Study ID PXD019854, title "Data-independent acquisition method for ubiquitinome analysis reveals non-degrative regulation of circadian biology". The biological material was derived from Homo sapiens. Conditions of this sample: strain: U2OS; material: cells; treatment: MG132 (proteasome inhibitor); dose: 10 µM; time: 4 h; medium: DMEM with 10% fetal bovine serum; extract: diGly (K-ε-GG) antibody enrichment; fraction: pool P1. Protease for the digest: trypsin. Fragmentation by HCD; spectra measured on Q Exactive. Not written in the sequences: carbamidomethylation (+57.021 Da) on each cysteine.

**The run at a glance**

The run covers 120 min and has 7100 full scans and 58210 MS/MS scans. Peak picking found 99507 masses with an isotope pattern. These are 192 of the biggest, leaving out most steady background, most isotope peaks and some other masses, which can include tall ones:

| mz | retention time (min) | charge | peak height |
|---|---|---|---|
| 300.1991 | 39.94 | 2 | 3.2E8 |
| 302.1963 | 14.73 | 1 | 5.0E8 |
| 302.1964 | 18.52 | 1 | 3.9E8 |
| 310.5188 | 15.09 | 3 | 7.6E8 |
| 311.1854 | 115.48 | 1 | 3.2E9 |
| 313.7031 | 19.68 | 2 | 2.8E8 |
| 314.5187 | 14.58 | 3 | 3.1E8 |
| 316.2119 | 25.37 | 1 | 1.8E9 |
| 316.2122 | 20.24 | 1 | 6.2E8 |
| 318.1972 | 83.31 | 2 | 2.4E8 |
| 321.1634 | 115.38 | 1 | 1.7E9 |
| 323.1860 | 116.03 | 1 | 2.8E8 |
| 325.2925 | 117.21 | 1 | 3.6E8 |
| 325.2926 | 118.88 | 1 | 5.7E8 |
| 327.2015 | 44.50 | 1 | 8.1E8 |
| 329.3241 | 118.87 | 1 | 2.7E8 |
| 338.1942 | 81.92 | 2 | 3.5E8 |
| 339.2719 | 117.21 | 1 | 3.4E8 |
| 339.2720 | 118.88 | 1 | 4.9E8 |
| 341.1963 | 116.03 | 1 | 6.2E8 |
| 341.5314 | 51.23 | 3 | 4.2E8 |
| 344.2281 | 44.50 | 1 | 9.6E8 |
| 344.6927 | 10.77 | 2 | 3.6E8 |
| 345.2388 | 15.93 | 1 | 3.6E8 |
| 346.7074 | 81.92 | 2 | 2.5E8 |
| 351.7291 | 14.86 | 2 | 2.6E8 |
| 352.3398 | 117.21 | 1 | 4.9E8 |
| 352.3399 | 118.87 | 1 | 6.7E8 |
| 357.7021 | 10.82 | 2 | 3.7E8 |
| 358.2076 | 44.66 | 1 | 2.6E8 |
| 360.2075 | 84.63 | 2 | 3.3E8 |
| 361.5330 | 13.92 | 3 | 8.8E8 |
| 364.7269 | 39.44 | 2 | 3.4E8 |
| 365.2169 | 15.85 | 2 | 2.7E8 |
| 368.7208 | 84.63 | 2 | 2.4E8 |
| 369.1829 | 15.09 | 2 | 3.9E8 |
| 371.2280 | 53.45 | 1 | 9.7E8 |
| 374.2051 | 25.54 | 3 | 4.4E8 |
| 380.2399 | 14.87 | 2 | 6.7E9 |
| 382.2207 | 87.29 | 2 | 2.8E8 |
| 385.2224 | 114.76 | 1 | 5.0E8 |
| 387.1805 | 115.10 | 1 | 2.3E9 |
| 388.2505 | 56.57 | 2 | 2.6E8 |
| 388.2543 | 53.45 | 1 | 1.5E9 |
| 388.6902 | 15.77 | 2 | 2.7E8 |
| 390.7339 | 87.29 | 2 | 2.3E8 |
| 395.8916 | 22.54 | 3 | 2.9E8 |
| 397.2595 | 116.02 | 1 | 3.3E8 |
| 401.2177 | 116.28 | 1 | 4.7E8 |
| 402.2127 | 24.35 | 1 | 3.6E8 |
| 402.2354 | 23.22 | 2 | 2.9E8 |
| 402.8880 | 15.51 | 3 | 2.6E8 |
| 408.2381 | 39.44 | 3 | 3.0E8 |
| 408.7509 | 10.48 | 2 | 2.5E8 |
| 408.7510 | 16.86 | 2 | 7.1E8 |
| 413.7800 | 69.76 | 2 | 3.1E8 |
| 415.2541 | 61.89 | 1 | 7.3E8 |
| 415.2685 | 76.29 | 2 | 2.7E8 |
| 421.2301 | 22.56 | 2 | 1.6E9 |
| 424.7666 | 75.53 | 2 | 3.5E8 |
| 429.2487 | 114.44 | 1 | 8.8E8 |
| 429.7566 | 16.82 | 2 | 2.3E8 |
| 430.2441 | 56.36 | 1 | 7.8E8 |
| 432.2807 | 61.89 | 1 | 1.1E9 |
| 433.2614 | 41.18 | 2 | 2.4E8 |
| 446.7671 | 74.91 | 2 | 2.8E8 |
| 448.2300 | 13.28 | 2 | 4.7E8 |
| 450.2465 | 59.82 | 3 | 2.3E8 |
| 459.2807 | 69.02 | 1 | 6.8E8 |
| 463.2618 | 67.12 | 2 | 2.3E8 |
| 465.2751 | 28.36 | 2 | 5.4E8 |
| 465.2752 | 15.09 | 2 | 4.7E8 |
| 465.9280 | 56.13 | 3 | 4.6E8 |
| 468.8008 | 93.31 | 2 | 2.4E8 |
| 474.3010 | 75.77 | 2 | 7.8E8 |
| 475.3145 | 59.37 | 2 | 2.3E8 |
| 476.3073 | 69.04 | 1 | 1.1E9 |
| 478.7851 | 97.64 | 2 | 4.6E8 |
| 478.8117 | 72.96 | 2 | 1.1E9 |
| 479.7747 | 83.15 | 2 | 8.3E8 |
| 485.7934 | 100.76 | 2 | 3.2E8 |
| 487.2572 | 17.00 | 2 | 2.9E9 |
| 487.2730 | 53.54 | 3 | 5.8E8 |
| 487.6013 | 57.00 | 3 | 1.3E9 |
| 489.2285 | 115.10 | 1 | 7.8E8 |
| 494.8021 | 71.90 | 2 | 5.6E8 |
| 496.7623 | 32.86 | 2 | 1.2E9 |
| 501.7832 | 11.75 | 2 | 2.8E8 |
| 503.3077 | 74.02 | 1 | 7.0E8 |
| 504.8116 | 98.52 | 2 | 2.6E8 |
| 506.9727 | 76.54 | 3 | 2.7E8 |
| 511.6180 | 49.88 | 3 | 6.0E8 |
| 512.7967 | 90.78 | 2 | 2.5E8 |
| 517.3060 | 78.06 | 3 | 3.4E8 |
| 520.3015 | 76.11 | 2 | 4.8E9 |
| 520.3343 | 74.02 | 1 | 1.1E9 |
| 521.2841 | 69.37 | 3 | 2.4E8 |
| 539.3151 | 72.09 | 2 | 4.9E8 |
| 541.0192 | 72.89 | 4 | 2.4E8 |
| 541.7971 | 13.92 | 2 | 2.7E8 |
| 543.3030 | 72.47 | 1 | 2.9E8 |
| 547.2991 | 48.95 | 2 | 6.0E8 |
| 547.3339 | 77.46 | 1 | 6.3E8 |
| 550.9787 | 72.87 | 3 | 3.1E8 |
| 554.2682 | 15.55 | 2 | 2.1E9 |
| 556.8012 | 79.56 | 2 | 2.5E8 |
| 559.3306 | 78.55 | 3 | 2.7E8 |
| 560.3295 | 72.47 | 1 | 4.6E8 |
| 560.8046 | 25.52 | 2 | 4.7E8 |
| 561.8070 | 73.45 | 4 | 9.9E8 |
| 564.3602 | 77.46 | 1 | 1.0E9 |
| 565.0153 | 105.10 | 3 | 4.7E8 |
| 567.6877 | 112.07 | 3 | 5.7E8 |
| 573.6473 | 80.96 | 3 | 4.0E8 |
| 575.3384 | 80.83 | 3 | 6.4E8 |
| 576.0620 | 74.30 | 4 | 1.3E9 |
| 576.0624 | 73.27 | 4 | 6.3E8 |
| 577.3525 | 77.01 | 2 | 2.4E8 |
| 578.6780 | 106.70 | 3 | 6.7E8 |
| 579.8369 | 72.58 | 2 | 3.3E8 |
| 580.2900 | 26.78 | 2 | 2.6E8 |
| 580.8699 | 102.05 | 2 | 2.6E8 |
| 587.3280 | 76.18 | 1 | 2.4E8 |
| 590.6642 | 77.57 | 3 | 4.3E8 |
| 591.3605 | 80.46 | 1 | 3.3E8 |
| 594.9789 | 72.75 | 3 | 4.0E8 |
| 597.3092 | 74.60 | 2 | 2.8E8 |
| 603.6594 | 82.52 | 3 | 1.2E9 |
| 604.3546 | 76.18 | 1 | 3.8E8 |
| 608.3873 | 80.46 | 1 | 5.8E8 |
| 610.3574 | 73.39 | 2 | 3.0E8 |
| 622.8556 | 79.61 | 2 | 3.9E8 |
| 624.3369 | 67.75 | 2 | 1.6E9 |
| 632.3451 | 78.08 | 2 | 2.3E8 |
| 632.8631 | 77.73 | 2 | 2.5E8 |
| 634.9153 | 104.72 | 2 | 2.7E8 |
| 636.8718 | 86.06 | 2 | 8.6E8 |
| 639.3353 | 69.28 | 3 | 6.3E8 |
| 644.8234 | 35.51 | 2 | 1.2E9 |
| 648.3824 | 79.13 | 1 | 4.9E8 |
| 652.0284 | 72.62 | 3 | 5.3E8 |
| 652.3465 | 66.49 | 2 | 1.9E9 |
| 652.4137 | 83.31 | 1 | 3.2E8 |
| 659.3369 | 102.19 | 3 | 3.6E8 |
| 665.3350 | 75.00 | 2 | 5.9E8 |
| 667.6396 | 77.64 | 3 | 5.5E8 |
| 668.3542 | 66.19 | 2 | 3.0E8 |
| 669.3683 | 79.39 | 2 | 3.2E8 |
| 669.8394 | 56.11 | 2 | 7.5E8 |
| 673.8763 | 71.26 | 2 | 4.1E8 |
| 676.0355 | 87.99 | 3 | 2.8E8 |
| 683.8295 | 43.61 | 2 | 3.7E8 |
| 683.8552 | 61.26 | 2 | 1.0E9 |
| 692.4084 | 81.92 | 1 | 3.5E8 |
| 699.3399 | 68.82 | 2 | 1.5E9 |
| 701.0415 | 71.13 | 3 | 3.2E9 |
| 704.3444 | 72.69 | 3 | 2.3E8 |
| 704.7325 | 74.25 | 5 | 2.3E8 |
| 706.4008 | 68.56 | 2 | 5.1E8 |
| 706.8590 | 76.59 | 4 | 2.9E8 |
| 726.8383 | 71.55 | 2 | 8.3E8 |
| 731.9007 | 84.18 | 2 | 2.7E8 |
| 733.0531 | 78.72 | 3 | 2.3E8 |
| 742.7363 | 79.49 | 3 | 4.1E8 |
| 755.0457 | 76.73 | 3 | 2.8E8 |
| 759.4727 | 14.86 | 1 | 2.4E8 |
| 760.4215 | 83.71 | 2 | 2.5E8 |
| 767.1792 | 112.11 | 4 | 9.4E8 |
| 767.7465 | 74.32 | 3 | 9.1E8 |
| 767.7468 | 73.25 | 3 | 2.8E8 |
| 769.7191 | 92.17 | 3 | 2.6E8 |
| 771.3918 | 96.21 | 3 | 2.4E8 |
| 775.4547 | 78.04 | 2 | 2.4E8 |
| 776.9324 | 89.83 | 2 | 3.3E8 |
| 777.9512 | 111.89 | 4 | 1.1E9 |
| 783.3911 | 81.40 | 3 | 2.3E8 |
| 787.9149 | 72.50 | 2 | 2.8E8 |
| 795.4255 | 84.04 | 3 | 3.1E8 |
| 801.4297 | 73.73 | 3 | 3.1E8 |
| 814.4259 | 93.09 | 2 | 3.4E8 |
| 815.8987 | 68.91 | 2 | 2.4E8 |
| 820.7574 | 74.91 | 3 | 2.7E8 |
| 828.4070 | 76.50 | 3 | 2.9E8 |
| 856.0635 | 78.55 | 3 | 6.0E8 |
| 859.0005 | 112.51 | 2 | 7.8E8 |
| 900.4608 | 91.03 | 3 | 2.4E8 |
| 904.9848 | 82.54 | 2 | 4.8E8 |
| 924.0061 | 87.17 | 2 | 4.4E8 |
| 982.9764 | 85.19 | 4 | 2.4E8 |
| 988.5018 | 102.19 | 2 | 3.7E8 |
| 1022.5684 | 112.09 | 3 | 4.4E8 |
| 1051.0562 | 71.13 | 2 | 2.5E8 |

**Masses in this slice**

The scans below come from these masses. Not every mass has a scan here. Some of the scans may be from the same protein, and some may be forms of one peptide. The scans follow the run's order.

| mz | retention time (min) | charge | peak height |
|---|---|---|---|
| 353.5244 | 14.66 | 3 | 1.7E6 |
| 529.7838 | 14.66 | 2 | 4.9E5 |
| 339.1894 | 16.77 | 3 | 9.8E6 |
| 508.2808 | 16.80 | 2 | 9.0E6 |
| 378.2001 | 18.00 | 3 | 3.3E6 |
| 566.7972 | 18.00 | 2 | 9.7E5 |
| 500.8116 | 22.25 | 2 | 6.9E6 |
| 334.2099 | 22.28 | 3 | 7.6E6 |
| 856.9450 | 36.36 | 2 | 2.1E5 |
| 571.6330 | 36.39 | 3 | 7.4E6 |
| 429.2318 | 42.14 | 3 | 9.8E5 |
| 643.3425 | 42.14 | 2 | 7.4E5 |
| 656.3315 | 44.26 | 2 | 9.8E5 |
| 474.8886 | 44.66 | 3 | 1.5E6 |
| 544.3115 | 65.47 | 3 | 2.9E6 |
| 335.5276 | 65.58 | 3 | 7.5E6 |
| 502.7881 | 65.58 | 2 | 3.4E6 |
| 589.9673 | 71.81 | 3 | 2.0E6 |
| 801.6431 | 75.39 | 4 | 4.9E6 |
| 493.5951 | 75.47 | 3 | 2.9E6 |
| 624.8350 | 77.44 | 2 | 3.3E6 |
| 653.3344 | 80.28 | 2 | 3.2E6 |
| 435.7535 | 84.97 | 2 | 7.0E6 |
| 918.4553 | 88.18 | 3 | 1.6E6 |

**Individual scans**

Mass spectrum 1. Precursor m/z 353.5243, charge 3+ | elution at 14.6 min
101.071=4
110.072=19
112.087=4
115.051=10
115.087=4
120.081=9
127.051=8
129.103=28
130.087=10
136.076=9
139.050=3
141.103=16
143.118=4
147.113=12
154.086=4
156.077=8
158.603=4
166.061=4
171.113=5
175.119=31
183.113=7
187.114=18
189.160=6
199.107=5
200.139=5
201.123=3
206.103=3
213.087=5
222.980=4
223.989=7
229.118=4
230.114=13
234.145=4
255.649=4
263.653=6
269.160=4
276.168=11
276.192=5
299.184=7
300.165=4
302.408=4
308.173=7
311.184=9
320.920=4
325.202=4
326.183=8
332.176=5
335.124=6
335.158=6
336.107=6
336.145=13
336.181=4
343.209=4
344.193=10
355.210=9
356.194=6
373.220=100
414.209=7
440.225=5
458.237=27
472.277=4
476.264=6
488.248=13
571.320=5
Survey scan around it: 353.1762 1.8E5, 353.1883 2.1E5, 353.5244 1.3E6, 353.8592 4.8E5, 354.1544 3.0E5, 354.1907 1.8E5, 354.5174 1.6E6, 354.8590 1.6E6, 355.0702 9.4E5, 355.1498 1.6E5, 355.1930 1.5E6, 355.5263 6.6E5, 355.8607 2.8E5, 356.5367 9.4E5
Assignment: K[+114.0429]TNIDPTR, 0.99
Protein: Centrosomal protein of 76 kDa (CEP76, Q8TAP6)
Assignments: {"y1": 175.119, "y2": 276.168, "y3": 373.220, "y3(2+)": 187.114, "y4": 488.248, "b2": 344.193, "b3": 458.237, "b4": 571.320, "y3-H2O": 355.210, "y3-NH3": 356.194, "b2-H2O": 326.183, "b3-H2O": 440.225, "internal PT-CO": 171.113, "internal PT": 199.107, "internal ID-CO": 201.123, "internal DP": 213.087, "internal ID": 229.118, "immonium R-NH3": 112.087}

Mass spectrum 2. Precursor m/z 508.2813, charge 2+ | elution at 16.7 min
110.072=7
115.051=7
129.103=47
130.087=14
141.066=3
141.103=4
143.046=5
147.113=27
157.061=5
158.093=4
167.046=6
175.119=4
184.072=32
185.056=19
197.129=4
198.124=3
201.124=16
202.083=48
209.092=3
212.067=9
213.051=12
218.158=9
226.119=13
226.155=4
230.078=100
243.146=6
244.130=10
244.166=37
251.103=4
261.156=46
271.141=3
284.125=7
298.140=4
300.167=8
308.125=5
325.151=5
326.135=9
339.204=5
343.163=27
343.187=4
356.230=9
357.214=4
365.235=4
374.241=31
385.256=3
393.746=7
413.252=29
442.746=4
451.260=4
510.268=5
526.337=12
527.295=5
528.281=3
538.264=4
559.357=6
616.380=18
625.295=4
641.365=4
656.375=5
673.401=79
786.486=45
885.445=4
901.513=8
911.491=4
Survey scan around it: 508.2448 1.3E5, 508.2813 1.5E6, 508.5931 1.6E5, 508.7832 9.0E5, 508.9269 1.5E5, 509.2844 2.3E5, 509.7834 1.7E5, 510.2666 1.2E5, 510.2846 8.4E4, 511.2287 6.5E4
Assignment: NDLGK[+114.0429]INK, 0.99
Protein: Serine/threonine-protein kinase ATR (ATR, Q13535)
Assignments: {"y1": 147.113, "y2": 261.156, "y3": 374.241, "y4": 616.380, "y5": 673.401, "y6": 786.486, "y6(2+)": 393.746, "y7": 901.513, "y7(2+)": 451.260, "b2": 230.078, "b3": 343.163, "y1-H2O": 129.103, "y1-NH3": 130.087, "y2-H2O": 243.146, "y2-NH3": 244.130, "y3-H2O": 356.230, "y3-NH3": 357.214, "y5-NH3": 656.375, "y7-NH3(2+)": 442.746, "b2-H2O": 212.067, "b2-NH3": 213.051, "b3-H2O": 325.151, "b3-NH3": 326.135, "b5-NH3": 625.295, "a2": 202.083, "internal GK[+114.0429]": 300.167, "internal LGK[+114.0429]": 413.252, "internal LGK[+114.0429]I": 526.337, "internal GK[+114.0429]IN": 527.295, "internal DLGK[+114.0429]": 528.281}

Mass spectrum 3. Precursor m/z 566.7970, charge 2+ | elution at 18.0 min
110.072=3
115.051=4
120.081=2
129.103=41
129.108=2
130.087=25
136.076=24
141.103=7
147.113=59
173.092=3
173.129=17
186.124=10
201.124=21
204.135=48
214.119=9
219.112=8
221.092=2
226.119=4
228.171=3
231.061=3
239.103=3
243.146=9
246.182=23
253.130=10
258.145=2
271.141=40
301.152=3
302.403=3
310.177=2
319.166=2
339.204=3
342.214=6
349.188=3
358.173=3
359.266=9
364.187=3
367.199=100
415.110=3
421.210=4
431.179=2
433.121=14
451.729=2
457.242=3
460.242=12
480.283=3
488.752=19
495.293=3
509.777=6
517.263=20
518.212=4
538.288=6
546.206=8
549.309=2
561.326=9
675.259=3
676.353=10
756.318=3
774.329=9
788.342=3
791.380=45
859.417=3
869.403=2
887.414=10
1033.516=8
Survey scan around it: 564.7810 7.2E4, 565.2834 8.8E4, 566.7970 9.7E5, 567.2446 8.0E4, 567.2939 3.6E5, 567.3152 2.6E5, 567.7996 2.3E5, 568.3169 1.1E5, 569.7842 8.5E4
Assignment: VK[+114.0429]DDSDIVK, 0.99
Protein: Serine/threonine-protein kinase ATR (ATR, Q13535)
Assignments: {"y1": 147.113, "y2": 246.182, "y3": 359.266, "y5": 561.326, "y6": 676.353, "y7": 791.380, "y8": 1033.516, "y8(2+)": 517.263, "b2": 342.214, "b3": 457.242, "b6": 774.329, "b7": 887.414, "y1-H2O": 129.103, "y1-NH3": 130.087, "y2-H2O": 228.171, "b6-H2O": 756.318, "b7-H2O": 869.403, "a7": 859.417, "internal DSDI": 431.179, "internal DDSD": 433.121}

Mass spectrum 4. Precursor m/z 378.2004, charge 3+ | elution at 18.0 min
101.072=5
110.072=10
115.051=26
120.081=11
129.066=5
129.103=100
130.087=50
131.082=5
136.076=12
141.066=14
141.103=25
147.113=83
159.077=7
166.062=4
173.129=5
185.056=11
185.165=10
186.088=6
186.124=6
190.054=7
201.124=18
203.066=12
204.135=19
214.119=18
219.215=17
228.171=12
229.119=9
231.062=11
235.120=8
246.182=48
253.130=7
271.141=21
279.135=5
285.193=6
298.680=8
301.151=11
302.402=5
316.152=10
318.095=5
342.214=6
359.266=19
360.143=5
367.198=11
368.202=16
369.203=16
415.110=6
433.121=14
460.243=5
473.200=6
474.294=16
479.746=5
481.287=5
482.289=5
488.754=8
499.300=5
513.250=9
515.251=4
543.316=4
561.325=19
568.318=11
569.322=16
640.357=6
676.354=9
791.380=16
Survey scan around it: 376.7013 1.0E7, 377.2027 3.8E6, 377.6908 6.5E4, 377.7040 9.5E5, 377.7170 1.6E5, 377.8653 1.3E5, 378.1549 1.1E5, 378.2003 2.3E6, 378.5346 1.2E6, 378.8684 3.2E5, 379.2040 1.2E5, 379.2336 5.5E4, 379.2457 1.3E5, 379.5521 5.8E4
Same neutral mass as scan 3, in a different charge state and at about the same time. Recurring here: scan 3's b2, y1, y2, y3, y5, y6 and y7.
Assignment: VK[+114.0429]DDSDIVK, 0.99
Protein: Serine/threonine-protein kinase ATR (ATR, Q13535)
Assignments: {"y1": 147.113, "y2": 246.182, "y3": 359.266, "y4": 474.294, "y5": 561.325, "y6": 676.354, "y7": 791.380, "b2": 342.214, "y1-H2O": 129.103, "y1-NH3": 130.087, "y2-H2O": 228.171, "y5-H2O": 543.316, "internal SDI": 316.152, "internal DDS": 318.095, "internal DDSD": 433.121, "internal K[+114.0429]DD": 473.200}

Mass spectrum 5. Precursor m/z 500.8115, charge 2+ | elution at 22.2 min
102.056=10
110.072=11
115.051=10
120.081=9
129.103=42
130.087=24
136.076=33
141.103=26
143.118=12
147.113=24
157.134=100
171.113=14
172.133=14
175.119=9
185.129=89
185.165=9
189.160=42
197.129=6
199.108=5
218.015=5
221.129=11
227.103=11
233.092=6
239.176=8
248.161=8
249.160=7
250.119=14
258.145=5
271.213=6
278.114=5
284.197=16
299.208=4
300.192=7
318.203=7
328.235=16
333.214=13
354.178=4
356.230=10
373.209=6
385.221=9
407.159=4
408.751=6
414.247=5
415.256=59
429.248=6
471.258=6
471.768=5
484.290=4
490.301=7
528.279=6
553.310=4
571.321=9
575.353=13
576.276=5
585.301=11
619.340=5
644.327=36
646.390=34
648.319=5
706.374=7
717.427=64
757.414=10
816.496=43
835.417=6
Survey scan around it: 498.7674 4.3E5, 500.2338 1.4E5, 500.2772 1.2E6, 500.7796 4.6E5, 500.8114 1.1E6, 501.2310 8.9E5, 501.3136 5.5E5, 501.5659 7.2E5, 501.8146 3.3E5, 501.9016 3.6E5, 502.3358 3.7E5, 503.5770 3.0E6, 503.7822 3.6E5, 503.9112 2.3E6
Assignment: ALVAAK[+114.0429]SVK, 0.99
Protein: Serine/threonine-protein kinase ATR (ATR, Q13535)
Assignments: {"y1": 147.113, "y3": 333.214, "y4": 575.353, "y5": 646.390, "y6": 717.427, "y7": 816.496, "y7(2+)": 408.751, "b2": 185.129, "b3": 284.197, "y1-H2O": 129.103, "y1-NH3": 130.087, "a2": 157.134, "internal VA-CO": 143.118, "internal VA": 171.113, "internal AAK[+114.0429]": 385.221, "internal K[+114.0429]SV": 429.248, "internal VAAK[+114.0429]": 484.290}

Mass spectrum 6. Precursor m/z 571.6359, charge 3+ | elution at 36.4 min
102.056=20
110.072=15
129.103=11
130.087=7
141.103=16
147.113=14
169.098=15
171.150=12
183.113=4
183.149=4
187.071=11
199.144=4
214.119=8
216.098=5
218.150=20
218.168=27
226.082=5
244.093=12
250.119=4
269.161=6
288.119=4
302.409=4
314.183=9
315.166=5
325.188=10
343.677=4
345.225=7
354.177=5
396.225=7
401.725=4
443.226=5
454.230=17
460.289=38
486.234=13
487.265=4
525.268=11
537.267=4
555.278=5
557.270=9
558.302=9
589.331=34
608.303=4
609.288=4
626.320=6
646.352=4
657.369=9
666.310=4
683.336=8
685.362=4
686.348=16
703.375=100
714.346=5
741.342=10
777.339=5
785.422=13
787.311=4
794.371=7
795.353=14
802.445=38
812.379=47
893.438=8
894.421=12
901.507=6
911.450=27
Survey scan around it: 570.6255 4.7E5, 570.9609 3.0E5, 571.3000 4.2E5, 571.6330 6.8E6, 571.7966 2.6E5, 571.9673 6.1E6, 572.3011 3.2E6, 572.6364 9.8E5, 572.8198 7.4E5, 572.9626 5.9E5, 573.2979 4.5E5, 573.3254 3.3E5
Assignment: APLNETGEVVNEK[+114.0429]AK, 0.90
Protein: Serine/threonine-protein kinase ATR (ATR, Q13535)
Assignments: {"y1": 147.113, "y2": 218.150, "y3": 460.289, "y4": 589.331, "y5": 703.375, "y6": 802.445, "y6(2+)": 401.725, "y7": 901.507, "b2": 169.098, "b4": 396.225, "b5": 525.268, "b6": 626.320, "b7": 683.336, "b8": 812.379, "b9": 911.450, "y1-H2O": 129.103, "y1-NH3": 130.087, "y5-H2O": 685.362, "y5-NH3": 686.348, "y5-NH3(2+)": 343.677, "y6-NH3": 785.422, "b6-H2O": 608.303, "b6-NH3": 609.288, "b7-NH3": 666.310, "b8-H2O": 794.371, "b8-NH3": 795.353, "b9-H2O": 893.438, "b9-NH3": 894.421, "a2": 141.103, "internal VV-CO": 171.150, "internal GE": 187.071, "internal VV": 199.144, "internal VN": 214.119, "internal NE-CO": 216.098, "internal NE-H2O": 226.082, "internal NE": 244.093, "internal ETG": 288.119, "internal K[+114.0429]A": 314.183, "internal PLN": 325.188, "internal EK[+114.0429]A": 443.226, "internal PLNE": 454.230, "internal NEK[+114.0429]": 486.234, "internal PLNET": 555.278, "internal NEK[+114.0429]A": 557.270, "immonium E": 102.056}

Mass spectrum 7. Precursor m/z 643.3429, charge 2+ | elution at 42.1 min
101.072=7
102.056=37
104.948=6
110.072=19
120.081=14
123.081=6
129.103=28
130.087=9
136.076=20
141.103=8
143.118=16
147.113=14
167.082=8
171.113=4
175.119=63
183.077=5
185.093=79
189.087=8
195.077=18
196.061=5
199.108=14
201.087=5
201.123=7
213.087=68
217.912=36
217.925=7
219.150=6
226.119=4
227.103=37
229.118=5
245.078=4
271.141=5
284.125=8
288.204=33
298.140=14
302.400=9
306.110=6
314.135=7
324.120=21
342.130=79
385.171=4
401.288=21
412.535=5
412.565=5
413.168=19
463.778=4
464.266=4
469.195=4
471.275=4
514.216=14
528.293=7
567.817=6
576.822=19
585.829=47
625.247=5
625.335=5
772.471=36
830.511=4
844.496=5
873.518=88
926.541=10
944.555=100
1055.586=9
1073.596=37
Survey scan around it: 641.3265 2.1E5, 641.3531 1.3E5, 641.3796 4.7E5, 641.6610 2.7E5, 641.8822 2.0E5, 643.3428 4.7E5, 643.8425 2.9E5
Assignment: DPEATEK[+114.0429]LLR, 0.99
Protein: Methionine synthase (MTR, Q99707)
Assignments: {"y1": 175.119, "y2": 288.204, "y3": 401.288, "y5": 772.471, "y6": 873.518, "y7": 944.555, "y8": 1073.596, "y9(2+)": 585.829, "b2": 213.087, "b3": 342.130, "b4": 413.168, "b5": 514.216, "y7-H2O": 926.541, "y7-H2O(2+)": 463.778, "y7-NH3(2+)": 464.266, "y8-H2O": 1055.586, "y8-H2O(2+)": 528.293, "y9-H2O(2+)": 576.822, "b2-H2O": 195.077, "b3-H2O": 324.120, "b6-H2O": 625.247, "a2": 185.093, "a3": 314.135, "a4": 385.171, "internal EA-H2O": 183.077, "internal PE-CO": 199.108, "internal EA": 201.087, "internal PE": 227.103, "internal PEA": 298.140, "immonium E": 102.056}

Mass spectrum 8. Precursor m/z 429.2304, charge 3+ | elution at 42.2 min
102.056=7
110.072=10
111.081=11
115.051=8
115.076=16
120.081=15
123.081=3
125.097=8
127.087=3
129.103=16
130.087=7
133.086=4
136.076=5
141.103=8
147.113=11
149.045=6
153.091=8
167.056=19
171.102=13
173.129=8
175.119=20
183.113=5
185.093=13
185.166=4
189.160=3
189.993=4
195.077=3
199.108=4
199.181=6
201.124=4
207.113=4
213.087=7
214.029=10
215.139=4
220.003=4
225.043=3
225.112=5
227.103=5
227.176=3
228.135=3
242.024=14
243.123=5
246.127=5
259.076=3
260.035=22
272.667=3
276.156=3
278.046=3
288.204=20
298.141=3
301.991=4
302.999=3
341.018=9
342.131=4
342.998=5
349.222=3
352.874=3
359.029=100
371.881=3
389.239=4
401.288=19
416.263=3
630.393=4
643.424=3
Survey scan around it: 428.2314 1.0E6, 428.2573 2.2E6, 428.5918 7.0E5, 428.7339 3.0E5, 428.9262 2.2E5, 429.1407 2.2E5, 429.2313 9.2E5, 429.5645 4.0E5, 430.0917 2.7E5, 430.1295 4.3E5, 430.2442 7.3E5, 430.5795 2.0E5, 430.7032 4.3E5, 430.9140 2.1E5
Same neutral mass as scan 7, at another charge and at about the same time. Recurring here: that scan's b2, b3, y1, y2 and y3.
Assignment: DPEATEK[+114.0429]LLR, 0.99
Protein: Methionine synthase (MTR, Q99707)
Assignments: {"y1": 175.119, "y2": 288.204, "y3": 401.288, "y4": 643.424, "b2": 213.087, "b3": 342.131, "b2-H2O": 195.077, "a2": 185.093, "immonium E": 102.056}

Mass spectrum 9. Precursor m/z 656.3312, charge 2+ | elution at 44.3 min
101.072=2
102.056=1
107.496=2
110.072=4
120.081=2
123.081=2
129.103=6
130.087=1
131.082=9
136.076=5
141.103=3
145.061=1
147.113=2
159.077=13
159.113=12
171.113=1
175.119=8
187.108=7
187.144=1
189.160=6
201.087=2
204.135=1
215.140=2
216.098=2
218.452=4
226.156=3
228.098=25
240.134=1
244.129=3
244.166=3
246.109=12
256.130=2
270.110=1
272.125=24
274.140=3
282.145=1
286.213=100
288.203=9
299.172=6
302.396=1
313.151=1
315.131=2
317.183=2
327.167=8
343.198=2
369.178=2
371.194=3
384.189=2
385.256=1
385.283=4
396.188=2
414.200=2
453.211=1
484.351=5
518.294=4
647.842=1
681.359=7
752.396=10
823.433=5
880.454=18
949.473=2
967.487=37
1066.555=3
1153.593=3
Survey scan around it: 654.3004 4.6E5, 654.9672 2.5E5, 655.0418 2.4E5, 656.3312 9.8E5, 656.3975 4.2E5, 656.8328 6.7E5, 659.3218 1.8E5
Assignment: SASVSGAAYTEIR, 0.99
Protein: Serine/threonine-protein kinase ATR (ATR, Q13535)
Assignments: {"y1": 175.119, "y2": 288.203, "y4": 518.294, "y5": 681.359, "y6": 752.396, "y7": 823.433, "y8": 880.454, "y9": 967.487, "y10": 1066.555, "y11": 1153.593, "b2": 159.077, "b3": 246.109, "y9-H2O": 949.473, "b3-H2O": 228.098, "b4-H2O": 327.167, "b5-H2O": 414.200, "a2": 131.082, "internal SG": 145.061, "internal SV-CO": 159.113, "internal SV": 187.108, "internal SGA": 216.098, "internal VSG": 244.129, "internal SVS-H2O": 256.130, "internal SVS": 274.140, "immonium E": 102.056, "immonium Y": 136.076}

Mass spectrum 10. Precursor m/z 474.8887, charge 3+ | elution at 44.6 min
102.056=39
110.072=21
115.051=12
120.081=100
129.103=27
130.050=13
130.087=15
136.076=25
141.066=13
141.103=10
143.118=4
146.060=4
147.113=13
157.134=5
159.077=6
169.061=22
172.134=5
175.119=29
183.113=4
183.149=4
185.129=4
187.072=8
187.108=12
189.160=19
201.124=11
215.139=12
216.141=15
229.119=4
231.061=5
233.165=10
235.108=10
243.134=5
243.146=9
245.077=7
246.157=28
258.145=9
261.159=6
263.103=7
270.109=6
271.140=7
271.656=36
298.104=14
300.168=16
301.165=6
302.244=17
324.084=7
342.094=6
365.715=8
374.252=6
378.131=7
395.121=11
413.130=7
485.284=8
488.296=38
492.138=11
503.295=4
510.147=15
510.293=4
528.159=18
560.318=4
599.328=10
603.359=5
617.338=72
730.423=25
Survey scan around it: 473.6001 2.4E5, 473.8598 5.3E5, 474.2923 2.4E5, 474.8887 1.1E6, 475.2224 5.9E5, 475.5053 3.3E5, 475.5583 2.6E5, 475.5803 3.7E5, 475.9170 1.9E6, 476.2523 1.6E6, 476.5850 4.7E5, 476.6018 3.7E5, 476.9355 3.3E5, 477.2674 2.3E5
Assignment: EGEDDFLEK[+114.0429]AR, 0.99
Protein: Methionine synthase (MTR, Q99707)
Assignments: {"y1": 175.119, "y2": 246.157, "y3": 488.296, "y4": 617.338, "y5": 730.423, "y5(2+)": 365.715, "b2": 187.072, "y4-H2O": 599.328, "y4-H2O(2+)": 300.168, "b2-H2O": 169.061, "b3-H2O": 298.104, "b4-H2O": 413.130, "b5-H2O": 528.159, "a1": 102.056, "a2": 159.077, "internal LE-CO": 215.139, "internal DD": 231.061, "internal FL-CO": 233.165, "internal DF-CO": 235.108, "internal LE": 243.134, "internal ED": 245.077, "internal FL": 261.159, "internal DF": 263.103, "internal DDF": 378.131, "immonium F": 120.081}

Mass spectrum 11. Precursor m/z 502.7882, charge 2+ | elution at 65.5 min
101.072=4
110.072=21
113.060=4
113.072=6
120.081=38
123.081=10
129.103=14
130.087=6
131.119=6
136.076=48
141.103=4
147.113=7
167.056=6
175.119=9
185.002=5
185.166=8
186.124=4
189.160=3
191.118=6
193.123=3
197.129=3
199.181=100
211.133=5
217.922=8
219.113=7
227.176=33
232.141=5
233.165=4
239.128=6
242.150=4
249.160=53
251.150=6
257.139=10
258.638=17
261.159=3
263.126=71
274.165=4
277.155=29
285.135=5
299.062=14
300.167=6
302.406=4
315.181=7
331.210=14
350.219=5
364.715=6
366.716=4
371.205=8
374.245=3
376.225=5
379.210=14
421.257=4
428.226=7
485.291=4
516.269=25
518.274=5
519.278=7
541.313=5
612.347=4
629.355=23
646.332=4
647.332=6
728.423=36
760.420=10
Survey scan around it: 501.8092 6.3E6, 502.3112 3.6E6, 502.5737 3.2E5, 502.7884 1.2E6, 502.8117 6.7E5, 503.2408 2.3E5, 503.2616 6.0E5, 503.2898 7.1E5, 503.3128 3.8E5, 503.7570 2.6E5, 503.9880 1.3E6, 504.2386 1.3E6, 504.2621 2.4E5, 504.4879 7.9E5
Assignment: YIVLHFGR, 0.99
Protein: Serine/threonine-protein kinase ATR (ATR, Q13535)
Assignments: {"y1": 175.119, "y2": 232.141, "y3": 379.210, "y4": 516.269, "y4(2+)": 258.638, "y5": 629.355, "y5(2+)": 315.181, "y6": 728.423, "y6(2+)": 364.715, "y7(2+)": 421.257, "b2": 277.155, "b3": 376.225, "a2": 249.160, "internal LH": 251.150, "internal HF-CO": 257.139, "internal HF": 285.135, "internal VLH": 350.219, "immonium H": 110.072, "immonium F": 120.081, "immonium Y": 136.076}

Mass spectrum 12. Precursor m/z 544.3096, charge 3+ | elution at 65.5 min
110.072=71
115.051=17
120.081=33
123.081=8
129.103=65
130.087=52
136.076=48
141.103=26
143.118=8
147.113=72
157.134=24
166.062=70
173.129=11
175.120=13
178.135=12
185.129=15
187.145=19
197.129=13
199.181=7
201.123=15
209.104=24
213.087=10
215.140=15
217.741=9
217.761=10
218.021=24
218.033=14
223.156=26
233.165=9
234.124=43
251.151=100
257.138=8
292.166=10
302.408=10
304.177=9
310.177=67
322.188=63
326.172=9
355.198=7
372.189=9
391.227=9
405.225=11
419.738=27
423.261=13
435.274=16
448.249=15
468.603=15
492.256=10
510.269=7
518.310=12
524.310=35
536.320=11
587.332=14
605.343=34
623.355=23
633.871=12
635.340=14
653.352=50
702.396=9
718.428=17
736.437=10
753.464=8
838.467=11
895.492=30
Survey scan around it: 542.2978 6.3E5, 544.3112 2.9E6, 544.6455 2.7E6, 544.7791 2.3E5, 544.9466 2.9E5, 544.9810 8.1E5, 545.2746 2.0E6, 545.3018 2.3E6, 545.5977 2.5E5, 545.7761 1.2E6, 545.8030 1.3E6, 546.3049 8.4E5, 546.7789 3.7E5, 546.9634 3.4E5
Assignment: IHALTSLK[+114.0429]ETLYK, 0.99
Protein: Serine/threonine-protein kinase ATR (ATR, Q13535)
Assignments: {"y1": 147.113, "y2": 310.177, "y3": 423.261, "y4": 524.310, "y5": 653.352, "y6": 895.492, "y6(2+)": 448.249, "b2": 251.151, "b3": 322.188, "b4": 435.274, "b5": 536.320, "b6": 623.355, "b7": 736.437, "y1-H2O": 129.103, "y1-NH3": 130.087, "y2-H2O": 292.166, "y5-H2O": 635.340, "b3-H2O": 304.177, "b5-H2O": 518.310, "b6-H2O": 605.343, "b7-H2O": 718.428, "a2": 223.156, "internal AL-CO": 157.134, "internal SL-CO": 173.129, "internal AL": 185.129, "internal LT-CO": 187.145, "internal LT-H2O": 197.129, "internal SL": 201.123, "internal HA": 209.104, "internal LT": 215.140, "internal K[+114.0429]E": 372.189, "immonium H": 110.072, "immonium Y": 136.076}

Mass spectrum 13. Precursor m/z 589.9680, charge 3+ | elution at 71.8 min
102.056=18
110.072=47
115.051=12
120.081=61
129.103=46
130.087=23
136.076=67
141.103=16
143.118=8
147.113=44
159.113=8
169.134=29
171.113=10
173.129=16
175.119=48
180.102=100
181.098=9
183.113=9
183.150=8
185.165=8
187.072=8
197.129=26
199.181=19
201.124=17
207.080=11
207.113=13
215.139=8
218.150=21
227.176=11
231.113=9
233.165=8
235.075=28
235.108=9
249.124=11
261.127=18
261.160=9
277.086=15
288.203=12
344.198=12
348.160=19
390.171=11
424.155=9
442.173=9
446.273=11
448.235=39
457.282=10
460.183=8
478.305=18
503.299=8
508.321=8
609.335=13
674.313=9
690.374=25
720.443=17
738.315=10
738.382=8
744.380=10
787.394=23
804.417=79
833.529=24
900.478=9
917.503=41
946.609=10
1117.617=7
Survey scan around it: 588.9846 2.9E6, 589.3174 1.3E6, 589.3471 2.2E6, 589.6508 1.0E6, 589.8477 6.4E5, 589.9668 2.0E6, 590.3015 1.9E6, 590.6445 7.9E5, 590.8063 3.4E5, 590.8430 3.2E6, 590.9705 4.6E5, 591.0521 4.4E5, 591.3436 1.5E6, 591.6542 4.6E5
Assignment: LM[+15.9949]EFNSLINK[+114.0429]CLR, 0.99
Protein: Serine/threonine-protein kinase ATR (ATR, Q13535)
Assignments: {"y1": 175.119, "y2": 288.203, "y3": 448.235, "y4": 690.374, "y5": 804.417, "y6": 917.503, "y8": 1117.617, "b2": 261.127, "b3": 390.171, "b6": 738.315, "y5-NH3": 787.394, "y6-NH3": 900.478, "b2-CH4SO": 197.129, "b6-CH4SO": 674.313, "internal M[+15.9949]EF": 424.155, "immonium E": 102.056, "immonium F": 120.081}

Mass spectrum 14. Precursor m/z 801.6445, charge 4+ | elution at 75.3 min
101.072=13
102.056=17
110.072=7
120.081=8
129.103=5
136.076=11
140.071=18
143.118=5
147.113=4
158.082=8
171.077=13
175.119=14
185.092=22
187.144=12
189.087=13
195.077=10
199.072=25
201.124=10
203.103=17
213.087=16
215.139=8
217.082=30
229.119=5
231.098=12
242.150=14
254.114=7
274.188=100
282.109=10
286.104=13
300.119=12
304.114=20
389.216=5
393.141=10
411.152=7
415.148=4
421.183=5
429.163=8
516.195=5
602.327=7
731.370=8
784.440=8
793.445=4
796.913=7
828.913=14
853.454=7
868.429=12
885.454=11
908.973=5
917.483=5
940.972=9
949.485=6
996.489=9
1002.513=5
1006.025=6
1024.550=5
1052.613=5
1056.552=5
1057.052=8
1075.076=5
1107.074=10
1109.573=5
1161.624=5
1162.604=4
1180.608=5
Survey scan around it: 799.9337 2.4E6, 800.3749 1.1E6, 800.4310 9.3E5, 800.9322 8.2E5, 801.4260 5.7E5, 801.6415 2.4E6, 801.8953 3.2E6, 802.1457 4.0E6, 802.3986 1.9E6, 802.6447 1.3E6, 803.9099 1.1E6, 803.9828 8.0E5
Assignment: ETSESTDLQTTLQLSM[+15.9949]K[+114.0429]AIQHENVDVR, 0.99
Protein: Serine/threonine-protein kinase ATR (ATR, Q13535)
Assignments: {"y1": 175.119, "y2": 274.188, "y3": 389.216, "y5": 602.327, "y6": 731.370, "y7": 868.429, "y8": 996.489, "y9": 1109.573, "y10": 1180.608, "y13(2+)": 828.913, "y14(2+)": 885.454, "y15(2+)": 949.485, "y16(2+)": 1006.025, "y17(2+)": 1056.552, "y18(2+)": 1107.074, "b2": 231.098, "y10-H2O": 1162.604, "y13-CH4SO(2+)": 796.913, "y14-CH4SO(2+)": 853.454, "y15-CH4SO(2+)": 917.483, "y15-NH3(2+)": 940.972, "y17-CH4SO(2+)": 1024.550, "y18-CH4SO(2+)": 1075.076, "b2-H2O": 213.087, "b3-H2O": 300.119, "b4-H2O": 429.163, "b5-H2O": 516.195, "a1": 102.056, "a2": 203.103, "internal TS-H2O": 171.077, "internal TL-CO": 187.144, "internal TS": 189.087, "internal SE-H2O": 199.072, "internal LS": 201.124, "internal TL": 215.139, "internal SE": 217.082, "internal DL": 229.119, "internal LQ": 242.150, "internal SES-H2O": 286.104, "internal SES": 304.114, "immonium Q": 101.072, "immonium H": 110.072, "y17(2+) iso1": 1057.052}

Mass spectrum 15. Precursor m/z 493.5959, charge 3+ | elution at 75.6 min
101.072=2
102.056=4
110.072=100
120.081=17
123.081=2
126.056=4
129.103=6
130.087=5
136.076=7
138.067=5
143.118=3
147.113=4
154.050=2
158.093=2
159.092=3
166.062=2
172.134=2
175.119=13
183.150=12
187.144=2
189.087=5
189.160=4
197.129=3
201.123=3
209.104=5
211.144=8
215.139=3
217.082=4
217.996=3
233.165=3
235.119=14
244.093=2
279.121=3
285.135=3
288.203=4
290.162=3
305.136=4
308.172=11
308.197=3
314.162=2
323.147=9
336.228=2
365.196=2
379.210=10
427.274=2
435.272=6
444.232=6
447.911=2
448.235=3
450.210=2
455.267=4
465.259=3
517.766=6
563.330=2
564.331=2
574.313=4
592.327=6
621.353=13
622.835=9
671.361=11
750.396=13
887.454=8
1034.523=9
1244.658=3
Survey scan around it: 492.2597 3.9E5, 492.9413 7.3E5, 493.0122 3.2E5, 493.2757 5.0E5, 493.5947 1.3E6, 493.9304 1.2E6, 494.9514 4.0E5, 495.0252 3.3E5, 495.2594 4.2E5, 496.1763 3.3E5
Assignment: HPPIFHEWFLR, 0.99
Protein: Serine/threonine-protein kinase ATR (ATR, Q13535)
Assignments: {"y1": 175.119, "y2": 288.203, "y3": 435.272, "y4": 621.353, "y5": 750.396, "y6": 887.454, "y6(2+)": 444.232, "y7": 1034.523, "y7(2+)": 517.766, "y8(2+)": 574.313, "y9": 1244.658, "y9(2+)": 622.835, "y10(2+)": 671.361, "y10(3+)": 447.911, "b2": 235.119, "b5": 592.327, "b6(2+)": 365.196, "y1-NH3": 158.093, "b3-H2O": 314.162, "a5": 564.331, "internal PI-CO": 183.150, "internal PI": 211.144, "internal FH": 285.135, "internal PPI": 308.197, "internal PPIF": 455.267, "immonium E": 102.056, "immonium H": 110.072, "immonium F": 120.081, "immonium W": 159.092}

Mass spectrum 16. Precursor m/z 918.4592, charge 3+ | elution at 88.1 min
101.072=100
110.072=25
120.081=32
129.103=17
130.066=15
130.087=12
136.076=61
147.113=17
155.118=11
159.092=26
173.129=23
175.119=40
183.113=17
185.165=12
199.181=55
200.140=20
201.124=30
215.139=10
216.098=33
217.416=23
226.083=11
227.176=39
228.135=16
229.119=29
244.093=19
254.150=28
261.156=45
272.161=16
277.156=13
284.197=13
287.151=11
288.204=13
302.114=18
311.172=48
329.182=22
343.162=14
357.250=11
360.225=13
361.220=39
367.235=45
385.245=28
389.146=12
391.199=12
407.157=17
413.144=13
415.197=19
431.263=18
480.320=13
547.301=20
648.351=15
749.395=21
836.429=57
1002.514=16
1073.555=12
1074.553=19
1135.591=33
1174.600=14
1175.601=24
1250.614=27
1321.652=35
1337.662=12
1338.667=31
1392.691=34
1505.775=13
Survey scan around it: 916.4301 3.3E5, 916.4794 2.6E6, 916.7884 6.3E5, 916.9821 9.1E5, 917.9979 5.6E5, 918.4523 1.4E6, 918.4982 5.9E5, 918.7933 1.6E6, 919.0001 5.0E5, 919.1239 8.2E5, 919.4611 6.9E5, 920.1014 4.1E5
Assignment: LSQWDLVENYLAADGK[+114.0429]STTWSVR, 0.99
Protein: Serine/threonine-protein kinase ATR (ATR, Q13535)
Assignments: {"y1": 175.119, "y3": 361.220, "y4": 547.301, "y5": 648.351, "y6": 749.395, "y7": 836.429, "y9": 1135.591, "y10": 1250.614, "y11": 1321.652, "y12": 1392.691, "y13": 1505.775, "b2": 201.124, "b3": 329.182, "b2-H2O": 183.113, "b3-H2O": 311.172, "a2": 173.129, "internal ADG": 244.093, "internal VEN": 343.162, "internal ENY-H2O": 389.146, "internal NYL": 391.199, "internal ENY": 407.157, "internal WDL": 415.197, "immonium Q": 101.072, "immonium Y": 136.076, "immonium W": 159.092}

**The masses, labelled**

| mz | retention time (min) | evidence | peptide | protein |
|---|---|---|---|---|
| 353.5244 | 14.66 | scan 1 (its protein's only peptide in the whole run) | K[+114.0429]TNIDPTR | CEP76 (rests on one peptide) |
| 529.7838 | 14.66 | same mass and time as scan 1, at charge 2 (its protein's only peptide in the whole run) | K[+114.0429]TNIDPTR | CEP76 (rests on one peptide) |
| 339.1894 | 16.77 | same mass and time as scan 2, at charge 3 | NDLGK[+114.0429]INK | ATR |
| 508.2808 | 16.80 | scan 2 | NDLGK[+114.0429]INK | ATR |
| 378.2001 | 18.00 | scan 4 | VK[+114.0429]DDSDIVK | ATR |
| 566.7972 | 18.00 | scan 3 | VK[+114.0429]DDSDIVK | ATR |
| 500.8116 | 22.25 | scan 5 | ALVAAK[+114.0429]SVK | ATR |
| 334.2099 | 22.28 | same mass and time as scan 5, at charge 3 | ALVAAK[+114.0429]SVK | ATR |
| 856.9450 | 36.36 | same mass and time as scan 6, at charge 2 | APLNETGEVVNEK[+114.0429]AK | ATR |
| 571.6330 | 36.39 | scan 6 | APLNETGEVVNEK[+114.0429]AK | ATR |
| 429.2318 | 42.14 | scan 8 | DPEATEK[+114.0429]LLR | MTR |
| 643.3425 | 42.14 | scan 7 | DPEATEK[+114.0429]LLR | MTR |
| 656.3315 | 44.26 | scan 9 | SASVSGAAYTEIR | ATR |
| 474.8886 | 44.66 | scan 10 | EGEDDFLEK[+114.0429]AR | MTR |
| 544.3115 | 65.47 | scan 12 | IHALTSLK[+114.0429]ETLYK | ATR |
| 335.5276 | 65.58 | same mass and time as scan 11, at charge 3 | YIVLHFGR | ATR |
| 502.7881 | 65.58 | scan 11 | YIVLHFGR | ATR |
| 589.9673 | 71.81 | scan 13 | LM[+15.9949]EFNSLINK[+114.0429]CLR | ATR |
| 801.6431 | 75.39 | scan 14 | ETSESTDLQTTLQLSM[+15.9949]K[+114.0429]AIQHENVDVR | ATR |
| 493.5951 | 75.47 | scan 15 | HPPIFHEWFLR | ATR |
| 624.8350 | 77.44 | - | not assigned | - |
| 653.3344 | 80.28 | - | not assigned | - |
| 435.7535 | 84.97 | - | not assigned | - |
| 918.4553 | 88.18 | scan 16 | LSQWDLVENYLAADGK[+114.0429]STTWSVR | ATR |

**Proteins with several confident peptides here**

- Scans 2, 3, 4, 5, 6, 9, 11, 12, 13, 14, 15 and 16: 11 peptides of Serine/threonine-protein kinase ATR (ATR, Q13535). These scans cover residues 696-704, 900-921, 1274-1313, 1781-1803, 2067-2074, 2117-2124, 2338-2350, 2432-2442 and 2575-2589 of its 2644 residues.
- Scans 7, 8 and 10: 2 peptides of Methionine synthase (MTR, Q99707). These scans cover residues 476-486 and 639-648 of its 1265 residues.